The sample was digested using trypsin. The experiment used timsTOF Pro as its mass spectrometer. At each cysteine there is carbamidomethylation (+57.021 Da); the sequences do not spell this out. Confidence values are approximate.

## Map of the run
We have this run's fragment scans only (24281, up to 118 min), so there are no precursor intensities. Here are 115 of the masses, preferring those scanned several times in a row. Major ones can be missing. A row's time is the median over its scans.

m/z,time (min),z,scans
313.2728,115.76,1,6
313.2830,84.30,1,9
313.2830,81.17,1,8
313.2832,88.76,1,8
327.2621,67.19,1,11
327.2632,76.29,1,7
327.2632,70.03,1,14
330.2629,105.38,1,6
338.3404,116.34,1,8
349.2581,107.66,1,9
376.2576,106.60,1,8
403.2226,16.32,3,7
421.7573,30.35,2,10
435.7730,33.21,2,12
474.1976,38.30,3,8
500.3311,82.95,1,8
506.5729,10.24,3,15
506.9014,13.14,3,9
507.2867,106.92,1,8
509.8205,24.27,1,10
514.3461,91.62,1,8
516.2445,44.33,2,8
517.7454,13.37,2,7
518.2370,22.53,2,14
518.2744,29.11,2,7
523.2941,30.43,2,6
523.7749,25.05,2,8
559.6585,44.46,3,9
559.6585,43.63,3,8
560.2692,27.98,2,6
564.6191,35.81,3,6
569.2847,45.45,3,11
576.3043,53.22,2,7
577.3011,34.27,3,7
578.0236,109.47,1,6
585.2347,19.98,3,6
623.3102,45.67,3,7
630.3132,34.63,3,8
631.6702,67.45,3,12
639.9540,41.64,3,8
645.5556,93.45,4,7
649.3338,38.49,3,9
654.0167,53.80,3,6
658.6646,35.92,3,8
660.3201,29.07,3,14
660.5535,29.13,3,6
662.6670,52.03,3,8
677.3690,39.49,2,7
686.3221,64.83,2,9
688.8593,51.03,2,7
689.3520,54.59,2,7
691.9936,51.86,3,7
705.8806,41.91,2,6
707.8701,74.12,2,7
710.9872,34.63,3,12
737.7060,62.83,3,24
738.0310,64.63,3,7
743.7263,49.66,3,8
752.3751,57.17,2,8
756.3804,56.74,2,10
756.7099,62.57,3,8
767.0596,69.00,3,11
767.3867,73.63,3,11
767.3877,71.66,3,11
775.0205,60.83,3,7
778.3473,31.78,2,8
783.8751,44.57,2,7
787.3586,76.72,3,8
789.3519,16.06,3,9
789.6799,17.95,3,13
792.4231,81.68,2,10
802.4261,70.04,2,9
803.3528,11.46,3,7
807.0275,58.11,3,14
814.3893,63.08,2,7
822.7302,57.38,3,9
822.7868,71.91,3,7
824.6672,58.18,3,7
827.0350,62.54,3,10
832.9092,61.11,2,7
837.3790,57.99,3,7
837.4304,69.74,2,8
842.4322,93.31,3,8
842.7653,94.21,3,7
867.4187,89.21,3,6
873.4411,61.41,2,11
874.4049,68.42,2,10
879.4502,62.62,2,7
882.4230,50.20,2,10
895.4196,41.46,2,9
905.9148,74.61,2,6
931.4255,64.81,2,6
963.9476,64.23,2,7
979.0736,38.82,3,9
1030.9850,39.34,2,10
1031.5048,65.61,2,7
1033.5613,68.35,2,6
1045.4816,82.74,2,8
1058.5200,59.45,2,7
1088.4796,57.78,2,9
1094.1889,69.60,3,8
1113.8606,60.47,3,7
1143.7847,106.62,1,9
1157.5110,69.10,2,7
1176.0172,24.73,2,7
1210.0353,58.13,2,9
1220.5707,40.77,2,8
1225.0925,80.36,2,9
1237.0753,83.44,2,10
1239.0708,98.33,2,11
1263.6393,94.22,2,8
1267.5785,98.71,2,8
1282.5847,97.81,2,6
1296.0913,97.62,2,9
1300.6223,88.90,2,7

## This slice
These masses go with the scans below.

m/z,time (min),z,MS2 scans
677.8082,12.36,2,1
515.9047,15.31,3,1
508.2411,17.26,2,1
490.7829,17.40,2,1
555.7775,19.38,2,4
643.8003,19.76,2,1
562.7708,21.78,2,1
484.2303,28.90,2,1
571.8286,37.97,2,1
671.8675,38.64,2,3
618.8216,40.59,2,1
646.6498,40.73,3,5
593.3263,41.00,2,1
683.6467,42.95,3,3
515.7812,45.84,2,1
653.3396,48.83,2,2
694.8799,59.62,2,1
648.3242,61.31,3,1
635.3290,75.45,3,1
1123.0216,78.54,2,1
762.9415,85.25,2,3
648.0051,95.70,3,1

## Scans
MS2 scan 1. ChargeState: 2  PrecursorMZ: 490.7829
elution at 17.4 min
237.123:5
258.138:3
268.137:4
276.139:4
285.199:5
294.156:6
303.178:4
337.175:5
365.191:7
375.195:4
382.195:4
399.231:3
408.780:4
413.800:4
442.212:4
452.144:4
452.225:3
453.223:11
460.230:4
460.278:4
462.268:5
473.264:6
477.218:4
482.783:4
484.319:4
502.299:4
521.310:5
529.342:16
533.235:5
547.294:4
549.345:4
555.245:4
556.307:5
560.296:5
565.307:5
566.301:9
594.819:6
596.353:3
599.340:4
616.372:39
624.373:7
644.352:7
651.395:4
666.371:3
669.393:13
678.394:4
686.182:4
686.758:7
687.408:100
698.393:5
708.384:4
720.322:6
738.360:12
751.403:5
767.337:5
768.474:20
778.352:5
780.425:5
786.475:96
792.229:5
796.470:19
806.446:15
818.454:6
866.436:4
Assigned peaks: 303.178 is y(2)+ +QR; 529.342 is y(4)+ +LL; 616.372 is y(5)+ +S; 687.408 is y(6)+ +A; 786.475 is y(7)+ +V; 462.268 is y(8)++ +H; 294.156 is b(3)+ +GHV; 365.191 is b(4)+ +A; 452.225 is b(5)+ +S; 565.307 is b(6)+ +L; 678.394 is b(7)+ +L; 806.446 is b(8)+ +Q; 399.231 is y(3)-NH3+; 599.340 is y(5)-NH3+; 669.393 is y(6)-H2O+; 768.474 is y(7)-H2O+; 276.139 is b(3)-H2O+; 547.294 is b(6)-H2O+
Match: GHVASLLQR, probability 99%

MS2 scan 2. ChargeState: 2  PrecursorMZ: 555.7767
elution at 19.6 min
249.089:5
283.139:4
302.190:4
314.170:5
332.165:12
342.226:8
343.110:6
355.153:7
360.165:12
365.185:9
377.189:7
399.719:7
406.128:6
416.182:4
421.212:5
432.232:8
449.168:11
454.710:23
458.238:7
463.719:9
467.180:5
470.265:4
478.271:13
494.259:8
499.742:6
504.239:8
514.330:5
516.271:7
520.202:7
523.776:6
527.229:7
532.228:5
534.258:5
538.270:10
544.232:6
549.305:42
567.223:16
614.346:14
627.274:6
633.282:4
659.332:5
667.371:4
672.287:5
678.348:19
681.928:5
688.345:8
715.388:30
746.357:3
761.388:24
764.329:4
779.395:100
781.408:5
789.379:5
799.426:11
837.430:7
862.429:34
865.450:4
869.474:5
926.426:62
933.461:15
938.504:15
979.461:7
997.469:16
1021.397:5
Assigned peaks: 365.185 is y(3)+ +M(+15.99)AK; 478.271 is y(4)+ +I; 549.305 is y(5)+ +A; 678.348 is y(6)+ +E; 779.395 is y(7)+ +T; 926.426 is y(8)+ +M(+15.99); 463.719 is y(8)++; 997.469 is y(9)+ +A; 332.165 is b(3)+ +LAM(+15.99); 614.346 is y(6)-CH4SO+; 761.388 is y(7)-H2O+; 862.429 is y(8)-CH4SO+; 454.710 is y(8)-H2O++; 979.461 is y(9)-H2O+; 249.089 is int M(+15.99)T; 314.170 is int EAI; 449.168 is int AM(+15.99)TE
Match: LAM(+15.99)TEAIM(+15.99)AK, probability 99%

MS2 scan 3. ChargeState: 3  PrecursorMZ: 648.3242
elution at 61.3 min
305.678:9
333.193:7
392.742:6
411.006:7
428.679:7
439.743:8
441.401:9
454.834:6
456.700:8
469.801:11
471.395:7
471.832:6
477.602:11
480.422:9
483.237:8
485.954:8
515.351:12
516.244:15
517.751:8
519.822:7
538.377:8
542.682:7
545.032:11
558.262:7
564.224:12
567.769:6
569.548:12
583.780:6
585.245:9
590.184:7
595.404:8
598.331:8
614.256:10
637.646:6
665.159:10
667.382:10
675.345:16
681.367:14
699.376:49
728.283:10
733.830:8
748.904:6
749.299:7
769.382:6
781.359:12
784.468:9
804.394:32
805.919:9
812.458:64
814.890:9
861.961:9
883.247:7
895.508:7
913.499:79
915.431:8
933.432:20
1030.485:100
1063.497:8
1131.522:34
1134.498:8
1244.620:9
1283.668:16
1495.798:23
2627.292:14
Assigned peaks: 333.193 is y(2)+ +WK; 675.345 is y(5)+ +VQD; 804.394 is y(6)+ +E; 933.432 is y(7)+ +E; 1030.485 is y(8)+ +P; 1131.522 is y(9)+ +T; 1244.620 is y(10)+ +I; 598.331 is b(5)+; 699.376 is b(6)+ +T; 812.458 is b(7)+ +I; 913.499 is b(8)+ +T; 1495.798 is b(13)+; 805.919 is b(14)++ +D; 558.262 is y(4)-H2O+; 915.431 is y(7)-H2O+; 681.367 is b(6)-H2O+; 895.508 is b(8)-H2O+; 784.468 is a(7)+
Match: RVNLDTITPEEVQDWK, probability 99%

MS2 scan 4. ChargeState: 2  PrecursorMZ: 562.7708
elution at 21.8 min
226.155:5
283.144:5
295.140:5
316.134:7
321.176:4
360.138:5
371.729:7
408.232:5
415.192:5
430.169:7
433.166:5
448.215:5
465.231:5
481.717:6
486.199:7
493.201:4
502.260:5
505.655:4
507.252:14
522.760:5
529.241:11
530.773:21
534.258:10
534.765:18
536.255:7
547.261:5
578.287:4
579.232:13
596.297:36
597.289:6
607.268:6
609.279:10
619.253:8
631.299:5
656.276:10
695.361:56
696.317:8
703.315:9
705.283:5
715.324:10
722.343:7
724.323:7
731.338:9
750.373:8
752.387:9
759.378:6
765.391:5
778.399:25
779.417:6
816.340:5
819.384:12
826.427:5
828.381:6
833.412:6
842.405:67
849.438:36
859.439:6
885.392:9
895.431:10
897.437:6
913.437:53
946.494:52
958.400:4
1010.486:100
Assigned peaks: 321.176 is y(3)+ +SSK; 596.297 is y(5)+ +QF; 695.361 is y(6)+ +V; 842.405 is y(7)+ +M(+15.99); 913.437 is y(8)+ +A; 1010.486 is y(9)+ +P; 534.258 is y(10)++ +G; 283.144 is b(4)+; 430.169 is b(5)+ +M(+15.99); 529.241 is b(6)+ +V; 578.287 is y(5)-H2O+; 778.399 is y(7)-CH4SO+; 849.438 is y(8)-CH4SO+; 895.431 is y(8)-H2O+; 448.215 is y(8)-H2O++; 946.494 is y(9)-CH4SO+; 502.260 is y(10)-CH4SO++; 530.773 is prec-CH4SO++
Match: GGPAM(+15.99)VQFSSK, probability 99%

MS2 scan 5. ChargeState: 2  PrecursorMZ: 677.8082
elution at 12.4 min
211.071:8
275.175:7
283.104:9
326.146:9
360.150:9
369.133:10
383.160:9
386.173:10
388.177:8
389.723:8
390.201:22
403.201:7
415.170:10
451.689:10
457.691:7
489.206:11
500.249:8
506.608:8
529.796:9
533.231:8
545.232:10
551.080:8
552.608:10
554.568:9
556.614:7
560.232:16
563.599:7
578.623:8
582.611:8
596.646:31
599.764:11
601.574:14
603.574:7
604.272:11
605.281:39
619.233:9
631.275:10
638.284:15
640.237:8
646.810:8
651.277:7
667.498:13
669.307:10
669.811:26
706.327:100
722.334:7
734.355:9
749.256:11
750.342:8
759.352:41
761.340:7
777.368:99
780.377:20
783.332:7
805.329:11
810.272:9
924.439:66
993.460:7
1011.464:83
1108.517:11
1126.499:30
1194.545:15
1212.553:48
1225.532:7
Assigned peaks: 275.175 is y(3)+ +AGK; 390.201 is y(4)+ +D; 605.281 is y(6)+ +SQ; 706.327 is y(7)+ +T; 777.368 is y(8)+ +A; 924.439 is y(9)+ +F; 1011.464 is y(10)+ +S; 1212.553 is y(12)+ +SN; 750.342 is b(8)+; 500.249 is y(5)-H2O+; 759.352 is y(8)-H2O+; 993.460 is y(10)-H2O+; 1194.545 is y(12)-H2O+; 326.146 is b(4)-H2O+; 631.275 is b(7)-H2O+; 669.307 is prec-NH3++; 360.150 is int ASNS
Match: AASNSFATSQDAGK, probability 99%

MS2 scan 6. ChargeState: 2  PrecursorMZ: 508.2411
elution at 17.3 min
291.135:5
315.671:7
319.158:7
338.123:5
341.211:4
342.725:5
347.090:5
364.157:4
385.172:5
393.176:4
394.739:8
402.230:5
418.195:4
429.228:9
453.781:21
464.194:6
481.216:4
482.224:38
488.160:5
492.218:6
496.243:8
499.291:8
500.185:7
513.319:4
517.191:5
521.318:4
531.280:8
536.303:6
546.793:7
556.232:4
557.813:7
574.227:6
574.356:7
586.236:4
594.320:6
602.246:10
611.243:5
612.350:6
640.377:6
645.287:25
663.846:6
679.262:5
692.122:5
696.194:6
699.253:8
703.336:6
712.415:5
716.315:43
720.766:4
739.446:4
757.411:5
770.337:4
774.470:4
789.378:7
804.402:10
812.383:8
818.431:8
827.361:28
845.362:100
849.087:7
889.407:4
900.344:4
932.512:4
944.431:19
Assigned peaks: 319.158 is y(3)+ +GDK; 482.224 is y(4)+ +Y; 645.287 is y(5)+ +Y; 716.315 is y(6)+ +A; 845.362 is y(7)+ +E; 944.431 is y(8)+ +V; 827.361 is y(7)-H2O+
Match: AVEAYYGDK, probability 99%

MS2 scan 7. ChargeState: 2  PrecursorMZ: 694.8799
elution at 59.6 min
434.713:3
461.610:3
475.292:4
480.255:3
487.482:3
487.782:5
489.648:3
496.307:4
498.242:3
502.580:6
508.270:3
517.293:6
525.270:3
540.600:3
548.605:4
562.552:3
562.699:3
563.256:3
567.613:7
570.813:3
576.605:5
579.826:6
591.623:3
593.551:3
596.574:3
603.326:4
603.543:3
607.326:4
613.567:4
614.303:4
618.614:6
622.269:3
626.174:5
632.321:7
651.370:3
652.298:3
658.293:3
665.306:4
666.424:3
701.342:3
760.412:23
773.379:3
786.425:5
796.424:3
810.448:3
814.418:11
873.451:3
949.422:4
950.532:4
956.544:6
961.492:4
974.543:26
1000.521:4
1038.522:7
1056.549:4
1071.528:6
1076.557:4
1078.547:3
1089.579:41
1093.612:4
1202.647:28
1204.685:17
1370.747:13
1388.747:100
Assigned peaks: 517.293 is y(4)+; 632.321 is y(5)+ +D; 760.412 is y(6)+ +K; 974.543 is y(8)+ +TI; 487.782 is y(8)++; 1089.579 is y(9)+ +D; 1202.647 is y(10)+ +I; 651.370 is y(11)++ +V; 1000.521 is b(9)+; 614.303 is y(5)-H2O+; 956.544 is y(8)-H2O+; 1388.747 is prec+
Match: SVIDTIKDQIEK, probability 99%

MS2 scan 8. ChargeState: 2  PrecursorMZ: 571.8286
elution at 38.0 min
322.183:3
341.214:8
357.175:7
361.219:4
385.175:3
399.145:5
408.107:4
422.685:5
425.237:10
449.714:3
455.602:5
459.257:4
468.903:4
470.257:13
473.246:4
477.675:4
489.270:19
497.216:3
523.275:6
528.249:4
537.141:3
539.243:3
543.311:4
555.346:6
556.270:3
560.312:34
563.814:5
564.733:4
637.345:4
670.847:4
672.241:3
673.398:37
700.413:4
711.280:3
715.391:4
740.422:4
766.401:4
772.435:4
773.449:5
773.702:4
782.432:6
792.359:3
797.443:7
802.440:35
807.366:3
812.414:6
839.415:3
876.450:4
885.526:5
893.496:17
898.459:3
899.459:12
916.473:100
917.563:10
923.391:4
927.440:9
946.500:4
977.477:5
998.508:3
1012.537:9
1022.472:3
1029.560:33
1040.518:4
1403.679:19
Assigned peaks: 361.219 is y(3)+ +VSR; 489.270 is y(4)+ +Q; 560.312 is y(5)+ +A; 673.398 is y(6)+ +I; 802.440 is y(7)+ +E; 916.473 is y(8)+ +N; 1029.560 is y(9)+ +I; 341.214 is b(3)+ +IIN; 470.257 is b(4)+ +E; 782.432 is b(7)+ +IAQ; 898.459 is y(8)-H2O+; 899.459 is y(8)-NH3+; 1012.537 is y(9)-NH3+; 637.345 is b(6)-NH3+; 357.175 is int INE
Match: IINEIAQVSR, probability 99%

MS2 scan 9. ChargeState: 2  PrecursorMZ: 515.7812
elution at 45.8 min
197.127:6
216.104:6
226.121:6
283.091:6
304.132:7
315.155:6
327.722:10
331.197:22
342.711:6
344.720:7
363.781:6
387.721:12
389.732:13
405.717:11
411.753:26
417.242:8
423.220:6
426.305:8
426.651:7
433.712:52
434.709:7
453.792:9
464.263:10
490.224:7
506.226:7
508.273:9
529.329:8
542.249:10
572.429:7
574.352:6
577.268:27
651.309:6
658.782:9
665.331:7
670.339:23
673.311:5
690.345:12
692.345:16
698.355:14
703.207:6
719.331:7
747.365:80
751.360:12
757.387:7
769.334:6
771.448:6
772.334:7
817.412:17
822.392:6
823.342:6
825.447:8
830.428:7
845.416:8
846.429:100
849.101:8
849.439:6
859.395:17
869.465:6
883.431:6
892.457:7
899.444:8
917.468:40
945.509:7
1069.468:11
Assigned peaks: 331.197 is y(3)+ +PSK; 577.268 is y(5)+ +MD; 690.345 is y(6)+ +L; 747.365 is y(7)+ +G; 846.429 is y(8)+ +V; 917.468 is y(9)+ +A; 673.311 is y(6)-NH3+; 899.444 is y(9)-H2O+
Match: LAVGLMDPSK, probability 99%

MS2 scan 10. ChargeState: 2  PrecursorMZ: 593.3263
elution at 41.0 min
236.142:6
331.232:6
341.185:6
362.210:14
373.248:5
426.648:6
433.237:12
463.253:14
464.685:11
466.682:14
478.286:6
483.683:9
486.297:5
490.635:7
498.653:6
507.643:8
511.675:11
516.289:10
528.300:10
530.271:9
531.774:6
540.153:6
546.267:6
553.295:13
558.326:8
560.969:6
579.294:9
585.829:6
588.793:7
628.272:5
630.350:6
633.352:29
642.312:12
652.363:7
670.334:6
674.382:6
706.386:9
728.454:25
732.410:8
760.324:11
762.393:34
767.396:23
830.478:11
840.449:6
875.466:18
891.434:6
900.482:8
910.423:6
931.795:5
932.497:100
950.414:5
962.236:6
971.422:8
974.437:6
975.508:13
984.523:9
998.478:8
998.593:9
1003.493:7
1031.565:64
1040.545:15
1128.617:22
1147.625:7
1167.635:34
Assigned peaks: 633.352 is y(6)+; 762.393 is y(7)+ +E; 932.497 is y(9)+ +GL; 1031.565 is y(10)+ +V; 516.289 is y(10)++; 1128.617 is y(11)+ +P; 553.295 is b(6)+; 558.326 is y(5)-H2O+
Match: GPVGLEGLTSQK, probability 99%

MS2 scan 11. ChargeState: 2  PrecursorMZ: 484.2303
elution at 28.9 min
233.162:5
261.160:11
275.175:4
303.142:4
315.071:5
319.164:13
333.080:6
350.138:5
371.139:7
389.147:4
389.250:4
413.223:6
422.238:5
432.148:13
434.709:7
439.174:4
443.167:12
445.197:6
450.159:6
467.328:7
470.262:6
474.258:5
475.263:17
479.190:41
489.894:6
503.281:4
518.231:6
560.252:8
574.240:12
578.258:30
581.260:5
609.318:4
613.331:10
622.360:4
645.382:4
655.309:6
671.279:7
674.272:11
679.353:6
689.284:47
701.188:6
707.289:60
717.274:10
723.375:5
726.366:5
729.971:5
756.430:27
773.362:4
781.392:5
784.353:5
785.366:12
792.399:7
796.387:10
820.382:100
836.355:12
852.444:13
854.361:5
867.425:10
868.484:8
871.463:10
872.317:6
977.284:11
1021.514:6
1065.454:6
Assigned peaks: 319.164 is y(3)+ +GDK; 479.190 is y(4)+ +C; 578.258 is y(5)+ +V; 707.289 is y(6)+ +E; 820.382 is y(7)+ +L; 261.160 is b(2)+ +FL; 560.252 is y(5)-H2O+; 689.284 is y(6)-H2O+; 233.162 is a(2)+; 371.139 is int EVC-H2O; 389.147 is int EVC
Match: FLEVCGDK, probability 99%

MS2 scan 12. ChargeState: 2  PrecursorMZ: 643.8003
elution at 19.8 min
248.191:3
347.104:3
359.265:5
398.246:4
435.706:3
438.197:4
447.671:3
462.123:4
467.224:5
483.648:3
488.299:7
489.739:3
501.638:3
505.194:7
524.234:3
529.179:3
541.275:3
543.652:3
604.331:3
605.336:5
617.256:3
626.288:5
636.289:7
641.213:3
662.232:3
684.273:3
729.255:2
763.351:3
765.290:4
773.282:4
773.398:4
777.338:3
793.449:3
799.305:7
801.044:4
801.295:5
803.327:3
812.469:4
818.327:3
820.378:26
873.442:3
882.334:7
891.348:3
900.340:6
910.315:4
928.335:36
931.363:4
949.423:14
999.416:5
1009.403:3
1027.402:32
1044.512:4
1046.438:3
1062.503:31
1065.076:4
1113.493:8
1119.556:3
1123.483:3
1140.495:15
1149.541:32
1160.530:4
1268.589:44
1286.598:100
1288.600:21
Assigned peaks: 359.265 is y(3)+ +VIK; 488.299 is y(4)+ +E; 763.351 is y(6)+ +CD; 820.378 is y(7)+ +G; 949.423 is y(8)+ +E; 1062.503 is y(9)+ +I; 1149.541 is y(10)+ +S; 467.224 is b(4)+; 524.234 is b(5)+ +G; 684.273 is b(6)+ +C; 799.305 is b(7)+ +D; 928.335 is b(8)+ +E; 1027.402 is b(9)+ +V; 1140.495 is b(10)+ +I; 1044.512 is y(9)-H2O+; 910.315 is b(8)-H2O+; 1009.403 is b(9)-H2O+; 505.194 is b(9)-H2O++; 900.340 is a(8)+; 999.416 is a(9)+; 1286.598 is prec+; 462.123 is int EGCD
Match: HSIEGCDEVIK, probability 99%

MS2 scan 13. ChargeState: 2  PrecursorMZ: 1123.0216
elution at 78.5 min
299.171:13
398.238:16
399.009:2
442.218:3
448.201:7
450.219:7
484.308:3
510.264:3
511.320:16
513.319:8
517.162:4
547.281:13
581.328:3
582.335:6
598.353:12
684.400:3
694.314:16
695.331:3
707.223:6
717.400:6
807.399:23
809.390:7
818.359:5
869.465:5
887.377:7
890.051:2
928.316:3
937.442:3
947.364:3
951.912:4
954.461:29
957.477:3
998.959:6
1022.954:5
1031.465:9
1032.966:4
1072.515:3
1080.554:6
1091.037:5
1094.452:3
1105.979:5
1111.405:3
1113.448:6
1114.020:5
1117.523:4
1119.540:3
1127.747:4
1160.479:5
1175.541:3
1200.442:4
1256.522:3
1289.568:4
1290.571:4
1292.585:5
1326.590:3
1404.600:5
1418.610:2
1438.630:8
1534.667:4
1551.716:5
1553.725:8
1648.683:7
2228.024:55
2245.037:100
Assigned peaks: 547.281 is y(5)+; 694.314 is y(6)+ +M(+15.99); 807.399 is y(7)+ +L; 954.461 is y(8)+ +F; 1117.523 is y(9)+ +Y; 1289.568 is y(11)+ +DG; 1418.610 is y(12)+ +E; 299.171 is b(3)+ +AIN; 398.238 is b(4)+ +V; 511.320 is b(5)+ +L; 598.353 is b(6)+ +S; 1438.630 is b(13)+; 1551.716 is b(14)+ +L; 937.442 is y(8)-NH3+; 581.328 is b(6)-NH3+; 1534.667 is b(14)-NH3+; 1114.020 is prec-H2O++; 2245.037 is prec+; 1290.571 is y(11)+ iso1
Match: AINVLSNDEDGYFLM(+15.99)VESGR, probability 99%

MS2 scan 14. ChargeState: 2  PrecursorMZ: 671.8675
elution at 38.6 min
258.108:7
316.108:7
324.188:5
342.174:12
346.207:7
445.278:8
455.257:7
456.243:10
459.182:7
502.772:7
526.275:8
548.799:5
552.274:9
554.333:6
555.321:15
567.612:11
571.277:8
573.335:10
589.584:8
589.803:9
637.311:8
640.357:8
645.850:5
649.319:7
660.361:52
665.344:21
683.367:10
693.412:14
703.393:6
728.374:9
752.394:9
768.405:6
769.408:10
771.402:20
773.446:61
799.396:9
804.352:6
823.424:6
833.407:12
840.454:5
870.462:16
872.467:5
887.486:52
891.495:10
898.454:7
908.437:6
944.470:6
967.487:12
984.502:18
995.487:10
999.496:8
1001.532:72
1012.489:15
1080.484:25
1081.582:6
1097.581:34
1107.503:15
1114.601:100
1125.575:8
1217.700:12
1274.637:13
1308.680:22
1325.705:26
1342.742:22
Assigned peaks: 346.207 is y(3)+ +AQK; 445.278 is y(4)+ +V; 573.335 is y(5)+ +Q; 660.361 is y(6)+ +S; 773.446 is y(7)+ +L; 887.486 is y(8)+ +N; 1001.532 is y(9)+ +N; 1114.601 is y(10)+ +I; 456.243 is b(4)+; 683.367 is b(6)+ +NL; 898.454 is b(8)+ +SQ; 870.462 is y(8)-NH3+; 984.502 is y(9)-NH3+; 1097.581 is y(10)-NH3+; 548.799 is y(10)-H2O++; 324.188 is b(3)-H2O+; 552.274 is b(5)-H2O+; 752.394 is b(7)-H2O+; 342.174 is int INN; 455.257 is int INNL
Match: EVINNLSQVAQK, probability 99%

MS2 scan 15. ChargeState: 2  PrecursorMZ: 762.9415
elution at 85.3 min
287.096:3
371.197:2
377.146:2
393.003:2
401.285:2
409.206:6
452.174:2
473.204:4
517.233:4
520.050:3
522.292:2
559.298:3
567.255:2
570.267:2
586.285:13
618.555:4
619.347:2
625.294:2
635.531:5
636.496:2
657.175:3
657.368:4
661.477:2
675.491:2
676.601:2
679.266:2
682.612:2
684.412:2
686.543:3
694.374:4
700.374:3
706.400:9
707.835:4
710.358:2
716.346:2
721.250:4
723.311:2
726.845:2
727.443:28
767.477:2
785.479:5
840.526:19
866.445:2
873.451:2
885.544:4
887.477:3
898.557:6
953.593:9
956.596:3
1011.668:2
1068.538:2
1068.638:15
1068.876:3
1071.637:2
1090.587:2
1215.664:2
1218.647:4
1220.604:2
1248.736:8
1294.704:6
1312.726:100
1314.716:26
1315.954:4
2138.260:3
Assigned peaks: 401.285 is y(3)+ +LLR; 727.443 is y(6)+ +PTQ; 840.526 is y(7)+ +L; 1068.638 is y(9)+ +DI; 1215.664 is y(10)+ +M(+15.99); 1312.726 is y(11)+ +P; 706.400 is y(12)++ +V; 1294.704 is y(11)-H2O+; 473.204 is int PM(+15.99)DI; 586.285 is int PM(+15.99)DIL
Match: LVPM(+15.99)DILPTQLLR, probability 99%

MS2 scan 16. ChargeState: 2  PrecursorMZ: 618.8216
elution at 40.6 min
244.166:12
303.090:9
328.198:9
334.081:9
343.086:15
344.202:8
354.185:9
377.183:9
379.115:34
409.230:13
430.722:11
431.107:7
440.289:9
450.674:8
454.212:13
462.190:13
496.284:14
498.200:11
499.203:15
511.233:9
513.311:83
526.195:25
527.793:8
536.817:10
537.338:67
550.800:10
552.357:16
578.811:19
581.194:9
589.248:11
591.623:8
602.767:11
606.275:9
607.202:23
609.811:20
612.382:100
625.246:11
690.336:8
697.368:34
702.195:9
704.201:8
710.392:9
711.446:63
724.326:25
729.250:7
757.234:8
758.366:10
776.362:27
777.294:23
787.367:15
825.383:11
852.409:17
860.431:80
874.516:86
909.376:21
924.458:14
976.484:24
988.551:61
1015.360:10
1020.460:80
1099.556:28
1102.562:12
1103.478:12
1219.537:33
Assigned peaks: 513.311 is y(5)+; 612.382 is y(6)+ +V; 711.446 is y(7)+ +V; 874.516 is y(8)+ +Y; 988.551 is y(9)+ +N; 526.195 is b(4)+; 724.326 is b(6)+ +VV; 328.198 is y(3)-NH3+; 496.284 is y(5)-NH3+; 498.200 is a(4)+; 609.811 is prec-H2O++
Match: M(+15.99)TNYVVPAGIR, probability 99%

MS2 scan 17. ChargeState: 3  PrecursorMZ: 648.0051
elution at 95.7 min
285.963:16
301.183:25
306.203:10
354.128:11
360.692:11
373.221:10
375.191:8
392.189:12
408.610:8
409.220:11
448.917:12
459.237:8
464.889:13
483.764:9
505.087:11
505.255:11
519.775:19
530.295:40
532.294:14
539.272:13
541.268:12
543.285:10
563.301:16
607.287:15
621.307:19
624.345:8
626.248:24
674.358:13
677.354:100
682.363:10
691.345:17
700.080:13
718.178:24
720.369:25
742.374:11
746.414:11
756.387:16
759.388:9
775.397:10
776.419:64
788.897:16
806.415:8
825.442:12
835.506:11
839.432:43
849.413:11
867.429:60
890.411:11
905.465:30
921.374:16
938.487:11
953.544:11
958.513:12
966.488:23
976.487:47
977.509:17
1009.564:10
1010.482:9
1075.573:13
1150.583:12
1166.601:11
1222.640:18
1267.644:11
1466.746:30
Assigned peaks: 301.183 is y(3)+ +PGK; 530.295 is y(6)+ +TGA; 677.354 is y(7)+ +F; 776.419 is y(8)+ +V; 905.465 is y(9)+ +E; 976.487 is y(10)+ +A; 1075.573 is y(11)+ +V; 1222.640 is y(12)+ +F; 1466.746 is y(14)+ +PF; 720.369 is b(6)+; 867.429 is b(7)+ +F; 966.488 is b(8)+ +V; 1166.601 is b(10)+ +AE; 759.388 is y(8)-NH3+; 958.513 is y(10)-H2O+; 788.897 is y(15)-H2O++; 849.413 is b(7)-H2O+; 839.432 is a(7)+
Match: FLSQPFFVAEVFTGAPGK, probability 90%

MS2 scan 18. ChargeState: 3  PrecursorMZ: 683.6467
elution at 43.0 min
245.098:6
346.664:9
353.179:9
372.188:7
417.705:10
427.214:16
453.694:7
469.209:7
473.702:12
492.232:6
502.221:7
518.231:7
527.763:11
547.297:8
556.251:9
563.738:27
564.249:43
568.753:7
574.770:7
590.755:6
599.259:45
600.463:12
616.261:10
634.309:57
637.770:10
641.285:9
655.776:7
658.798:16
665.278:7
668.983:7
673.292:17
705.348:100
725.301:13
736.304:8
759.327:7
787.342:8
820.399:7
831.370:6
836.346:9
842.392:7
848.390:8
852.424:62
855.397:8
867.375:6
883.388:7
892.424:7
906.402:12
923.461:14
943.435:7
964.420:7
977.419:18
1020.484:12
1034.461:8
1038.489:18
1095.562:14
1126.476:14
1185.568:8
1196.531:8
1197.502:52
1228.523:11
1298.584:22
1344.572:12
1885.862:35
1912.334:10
Assigned peaks: 634.309 is y(6)+; 705.348 is y(7)+ +A; 353.179 is y(7)++; 852.424 is y(8)+ +F; 923.461 is y(9)+ +A; 1038.489 is y(10)+ +D; 1885.862 is y(17)+; 943.435 is y(17)++; 469.209 is b(4)+; 883.388 is b(7)+ +REE; 1126.476 is b(9)+ +QD; 563.738 is b(9)++; 1197.502 is b(10)+ +A; 599.259 is b(10)++; 1344.572 is b(11)+ +F; 787.342 is b(14)++ +ASA; 372.188 is y(3)-NH3+; 417.705 is y(8)-H2O++; 1020.484 is y(10)-H2O+; 574.770 is y(11)-H2O++; 906.402 is y(16)-NH3++; 590.755 is b(10)-NH3++; 855.397 is a(7)+
Match: YGFTREEQDAFASASQNK, probability 99%

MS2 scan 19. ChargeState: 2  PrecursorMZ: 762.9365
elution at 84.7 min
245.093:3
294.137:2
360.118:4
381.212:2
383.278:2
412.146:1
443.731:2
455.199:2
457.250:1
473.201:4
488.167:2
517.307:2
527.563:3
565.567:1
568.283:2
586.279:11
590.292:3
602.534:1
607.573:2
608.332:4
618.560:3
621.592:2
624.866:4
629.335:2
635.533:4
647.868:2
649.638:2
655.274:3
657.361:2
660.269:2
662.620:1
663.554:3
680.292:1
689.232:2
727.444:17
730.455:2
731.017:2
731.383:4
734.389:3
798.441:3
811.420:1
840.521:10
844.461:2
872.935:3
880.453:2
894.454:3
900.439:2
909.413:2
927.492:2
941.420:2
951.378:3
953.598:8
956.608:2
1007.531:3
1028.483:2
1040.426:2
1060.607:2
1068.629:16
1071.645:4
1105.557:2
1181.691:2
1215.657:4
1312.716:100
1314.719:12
Same precursor as scan 15. The peaks in common include that scan's y(6)+, y(7)+, y(9)+, y(10)+ and y(11)+.
Assigned peaks: 727.444 is y(6)+; 840.521 is y(7)+ +L; 953.598 is y(8)+ +I; 1068.629 is y(9)+ +D; 1215.657 is y(10)+ +M(+15.99); 608.332 is y(10)++; 1312.716 is y(11)+ +P; 457.250 is b(4)+; 798.441 is b(7)+ +DIL; 647.868 is y(11)-H2O++; 245.093 is int PM(+15.99); 360.118 is int PM(+15.99)D; 473.201 is int PM(+15.99)DI
Match: LVPM(+15.99)DILPTQLLR, probability 99%

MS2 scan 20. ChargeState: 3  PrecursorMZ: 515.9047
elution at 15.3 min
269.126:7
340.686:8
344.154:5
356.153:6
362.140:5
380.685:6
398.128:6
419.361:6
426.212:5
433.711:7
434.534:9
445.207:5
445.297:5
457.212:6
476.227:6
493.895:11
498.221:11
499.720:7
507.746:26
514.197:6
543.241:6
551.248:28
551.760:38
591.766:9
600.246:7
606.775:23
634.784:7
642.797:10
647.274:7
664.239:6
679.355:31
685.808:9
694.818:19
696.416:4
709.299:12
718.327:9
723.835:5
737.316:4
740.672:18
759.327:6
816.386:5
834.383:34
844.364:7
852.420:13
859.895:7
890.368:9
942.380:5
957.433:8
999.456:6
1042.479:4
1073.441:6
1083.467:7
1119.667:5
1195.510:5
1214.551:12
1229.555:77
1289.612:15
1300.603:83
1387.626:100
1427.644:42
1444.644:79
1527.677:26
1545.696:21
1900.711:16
Assigned peaks: 679.355 is y(5)+; 426.212 is y(7)++ +GD; 507.746 is y(8)++ +Y; 551.248 is y(9)++ +S; 1229.555 is y(10)+ +Q; 1300.603 is y(11)+ +A; 1387.626 is y(12)+ +S; 1444.644 is y(13)+ +G; 445.207 is b(5)+; 834.383 is y(7)-NH3+; 606.775 is y(10)-NH3++; 685.808 is y(12)-NH3++; 1427.644 is y(13)-NH3+; 1545.696 is prec+; 344.154 is int GSAQ
Match: TGSAQSYGDFNSRR, probability 99%

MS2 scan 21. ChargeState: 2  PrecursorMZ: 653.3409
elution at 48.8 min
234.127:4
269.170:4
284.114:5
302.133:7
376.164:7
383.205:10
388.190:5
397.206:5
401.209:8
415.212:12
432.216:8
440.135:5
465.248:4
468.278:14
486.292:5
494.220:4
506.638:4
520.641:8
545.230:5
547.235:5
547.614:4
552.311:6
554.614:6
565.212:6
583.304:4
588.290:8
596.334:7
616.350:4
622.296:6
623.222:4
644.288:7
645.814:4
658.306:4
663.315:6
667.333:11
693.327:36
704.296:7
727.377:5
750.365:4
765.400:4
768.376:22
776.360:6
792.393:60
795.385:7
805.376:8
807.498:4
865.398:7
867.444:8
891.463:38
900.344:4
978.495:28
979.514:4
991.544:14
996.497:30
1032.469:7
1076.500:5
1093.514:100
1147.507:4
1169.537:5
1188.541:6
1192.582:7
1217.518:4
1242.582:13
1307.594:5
Assigned peaks: 432.216 is y(3)+ +QER; 693.327 is y(5)+ +NF; 792.393 is y(6)+ +V; 891.463 is y(7)+ +V; 978.495 is y(8)+ +S; 1093.514 is y(9)+ +D; 1192.582 is y(10)+ +V; 415.212 is b(4)+; 388.190 is y(6)-NH3++; 1076.500 is y(9)-NH3+; 588.290 is y(10)-NH3++; 397.206 is b(4)-H2O+; 302.133 is int VDS
Match: LVDSVVNFQER, probability 99%

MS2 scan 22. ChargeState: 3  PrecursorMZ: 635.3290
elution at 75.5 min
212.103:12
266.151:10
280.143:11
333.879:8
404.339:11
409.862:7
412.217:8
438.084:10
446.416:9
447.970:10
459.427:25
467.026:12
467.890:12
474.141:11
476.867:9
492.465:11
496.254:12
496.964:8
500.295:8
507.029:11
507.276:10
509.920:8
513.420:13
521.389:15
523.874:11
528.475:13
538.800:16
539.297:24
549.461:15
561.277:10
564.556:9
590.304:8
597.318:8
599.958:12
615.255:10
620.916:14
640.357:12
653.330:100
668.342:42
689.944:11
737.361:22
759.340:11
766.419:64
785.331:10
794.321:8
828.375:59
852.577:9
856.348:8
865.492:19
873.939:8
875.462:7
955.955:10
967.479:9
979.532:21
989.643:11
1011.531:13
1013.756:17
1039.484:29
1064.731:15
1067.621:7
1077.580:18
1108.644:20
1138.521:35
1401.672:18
Assigned peaks: 653.330 is y(5)+; 766.419 is y(6)+ +L; 865.492 is y(7)+ +V; 979.532 is y(8)+ +N; 538.800 is y(9)++ +P; 280.143 is b(3)+ +AHA; 668.342 is b(7)+; 828.375 is b(8)+ +C; 1039.484 is b(10)+ +PN; 640.357 is a(7)+
Match: AHALGAFCPNVLFPYAR, probability 90%

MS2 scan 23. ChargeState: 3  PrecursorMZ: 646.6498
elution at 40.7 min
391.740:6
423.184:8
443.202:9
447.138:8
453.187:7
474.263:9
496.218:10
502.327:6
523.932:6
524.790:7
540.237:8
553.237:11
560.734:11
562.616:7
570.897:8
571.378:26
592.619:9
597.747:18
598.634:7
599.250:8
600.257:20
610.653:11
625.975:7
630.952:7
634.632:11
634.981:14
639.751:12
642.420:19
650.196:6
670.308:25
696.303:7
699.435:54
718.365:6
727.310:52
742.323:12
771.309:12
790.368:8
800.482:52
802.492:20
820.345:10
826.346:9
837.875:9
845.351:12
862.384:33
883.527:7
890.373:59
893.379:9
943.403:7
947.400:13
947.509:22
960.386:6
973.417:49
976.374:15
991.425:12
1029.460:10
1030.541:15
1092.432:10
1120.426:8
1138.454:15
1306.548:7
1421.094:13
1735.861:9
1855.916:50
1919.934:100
Assigned peaks: 571.378 is y(5)+; 642.420 is y(6)+ +A; 699.435 is y(7)+ +G; 800.482 is y(8)+ +T; 947.509 is y(9)+ +M(+15.99); 474.263 is y(9)++; 524.790 is y(10)++ +T; 599.250 is b(5)+; 727.310 is b(7)+ +AG; 890.373 is b(8)+ +Y; 991.425 is b(9)+ +T; 496.218 is b(9)++; 1138.454 is b(10)+ +M(+15.99); 391.740 is y(8)-H2O++; 1030.541 is y(10)-H2O+; 453.187 is b(4)-H2O+; 973.417 is b(9)-H2O+; 560.734 is b(10)-H2O++; 639.751 is b(12)-H2O++; 862.384 is a(8)+
Match: FADHQAGYTM(+15.99)TGAPTIIK, probability 90%

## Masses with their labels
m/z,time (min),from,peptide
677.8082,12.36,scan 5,AASNSFATSQDAGK
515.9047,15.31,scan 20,TGSAQSYGDFNSRR
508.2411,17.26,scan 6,AVEAYYGDK
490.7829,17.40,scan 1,GHVASLLQR
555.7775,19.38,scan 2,LAM(+15.99)TEAIM(+15.99)AK
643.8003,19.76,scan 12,HSIEGCDEVIK
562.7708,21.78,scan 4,GGPAM(+15.99)VQFSSK
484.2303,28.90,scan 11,FLEVCGDK
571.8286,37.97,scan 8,IINEIAQVSR
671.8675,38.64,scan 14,EVINNLSQVAQK
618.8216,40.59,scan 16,M(+15.99)TNYVVPAGIR
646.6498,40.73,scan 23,FADHQAGYTM(+15.99)TGAPTIIK
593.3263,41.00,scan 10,GPVGLEGLTSQK
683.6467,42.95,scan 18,YGFTREEQDAFASASQNK
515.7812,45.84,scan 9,LAVGLMDPSK
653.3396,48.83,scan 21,LVDSVVNFQER
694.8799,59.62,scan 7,SVIDTIKDQIEK
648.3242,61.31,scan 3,RVNLDTITPEEVQDWK
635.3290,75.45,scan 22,AHALGAFCPNVLFPYAR
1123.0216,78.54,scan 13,AINVLSNDEDGYFLM(+15.99)VESGR
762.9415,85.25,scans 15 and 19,LVPM(+15.99)DILPTQLLR
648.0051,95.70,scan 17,FLSQPFFVAEVFTGAPGK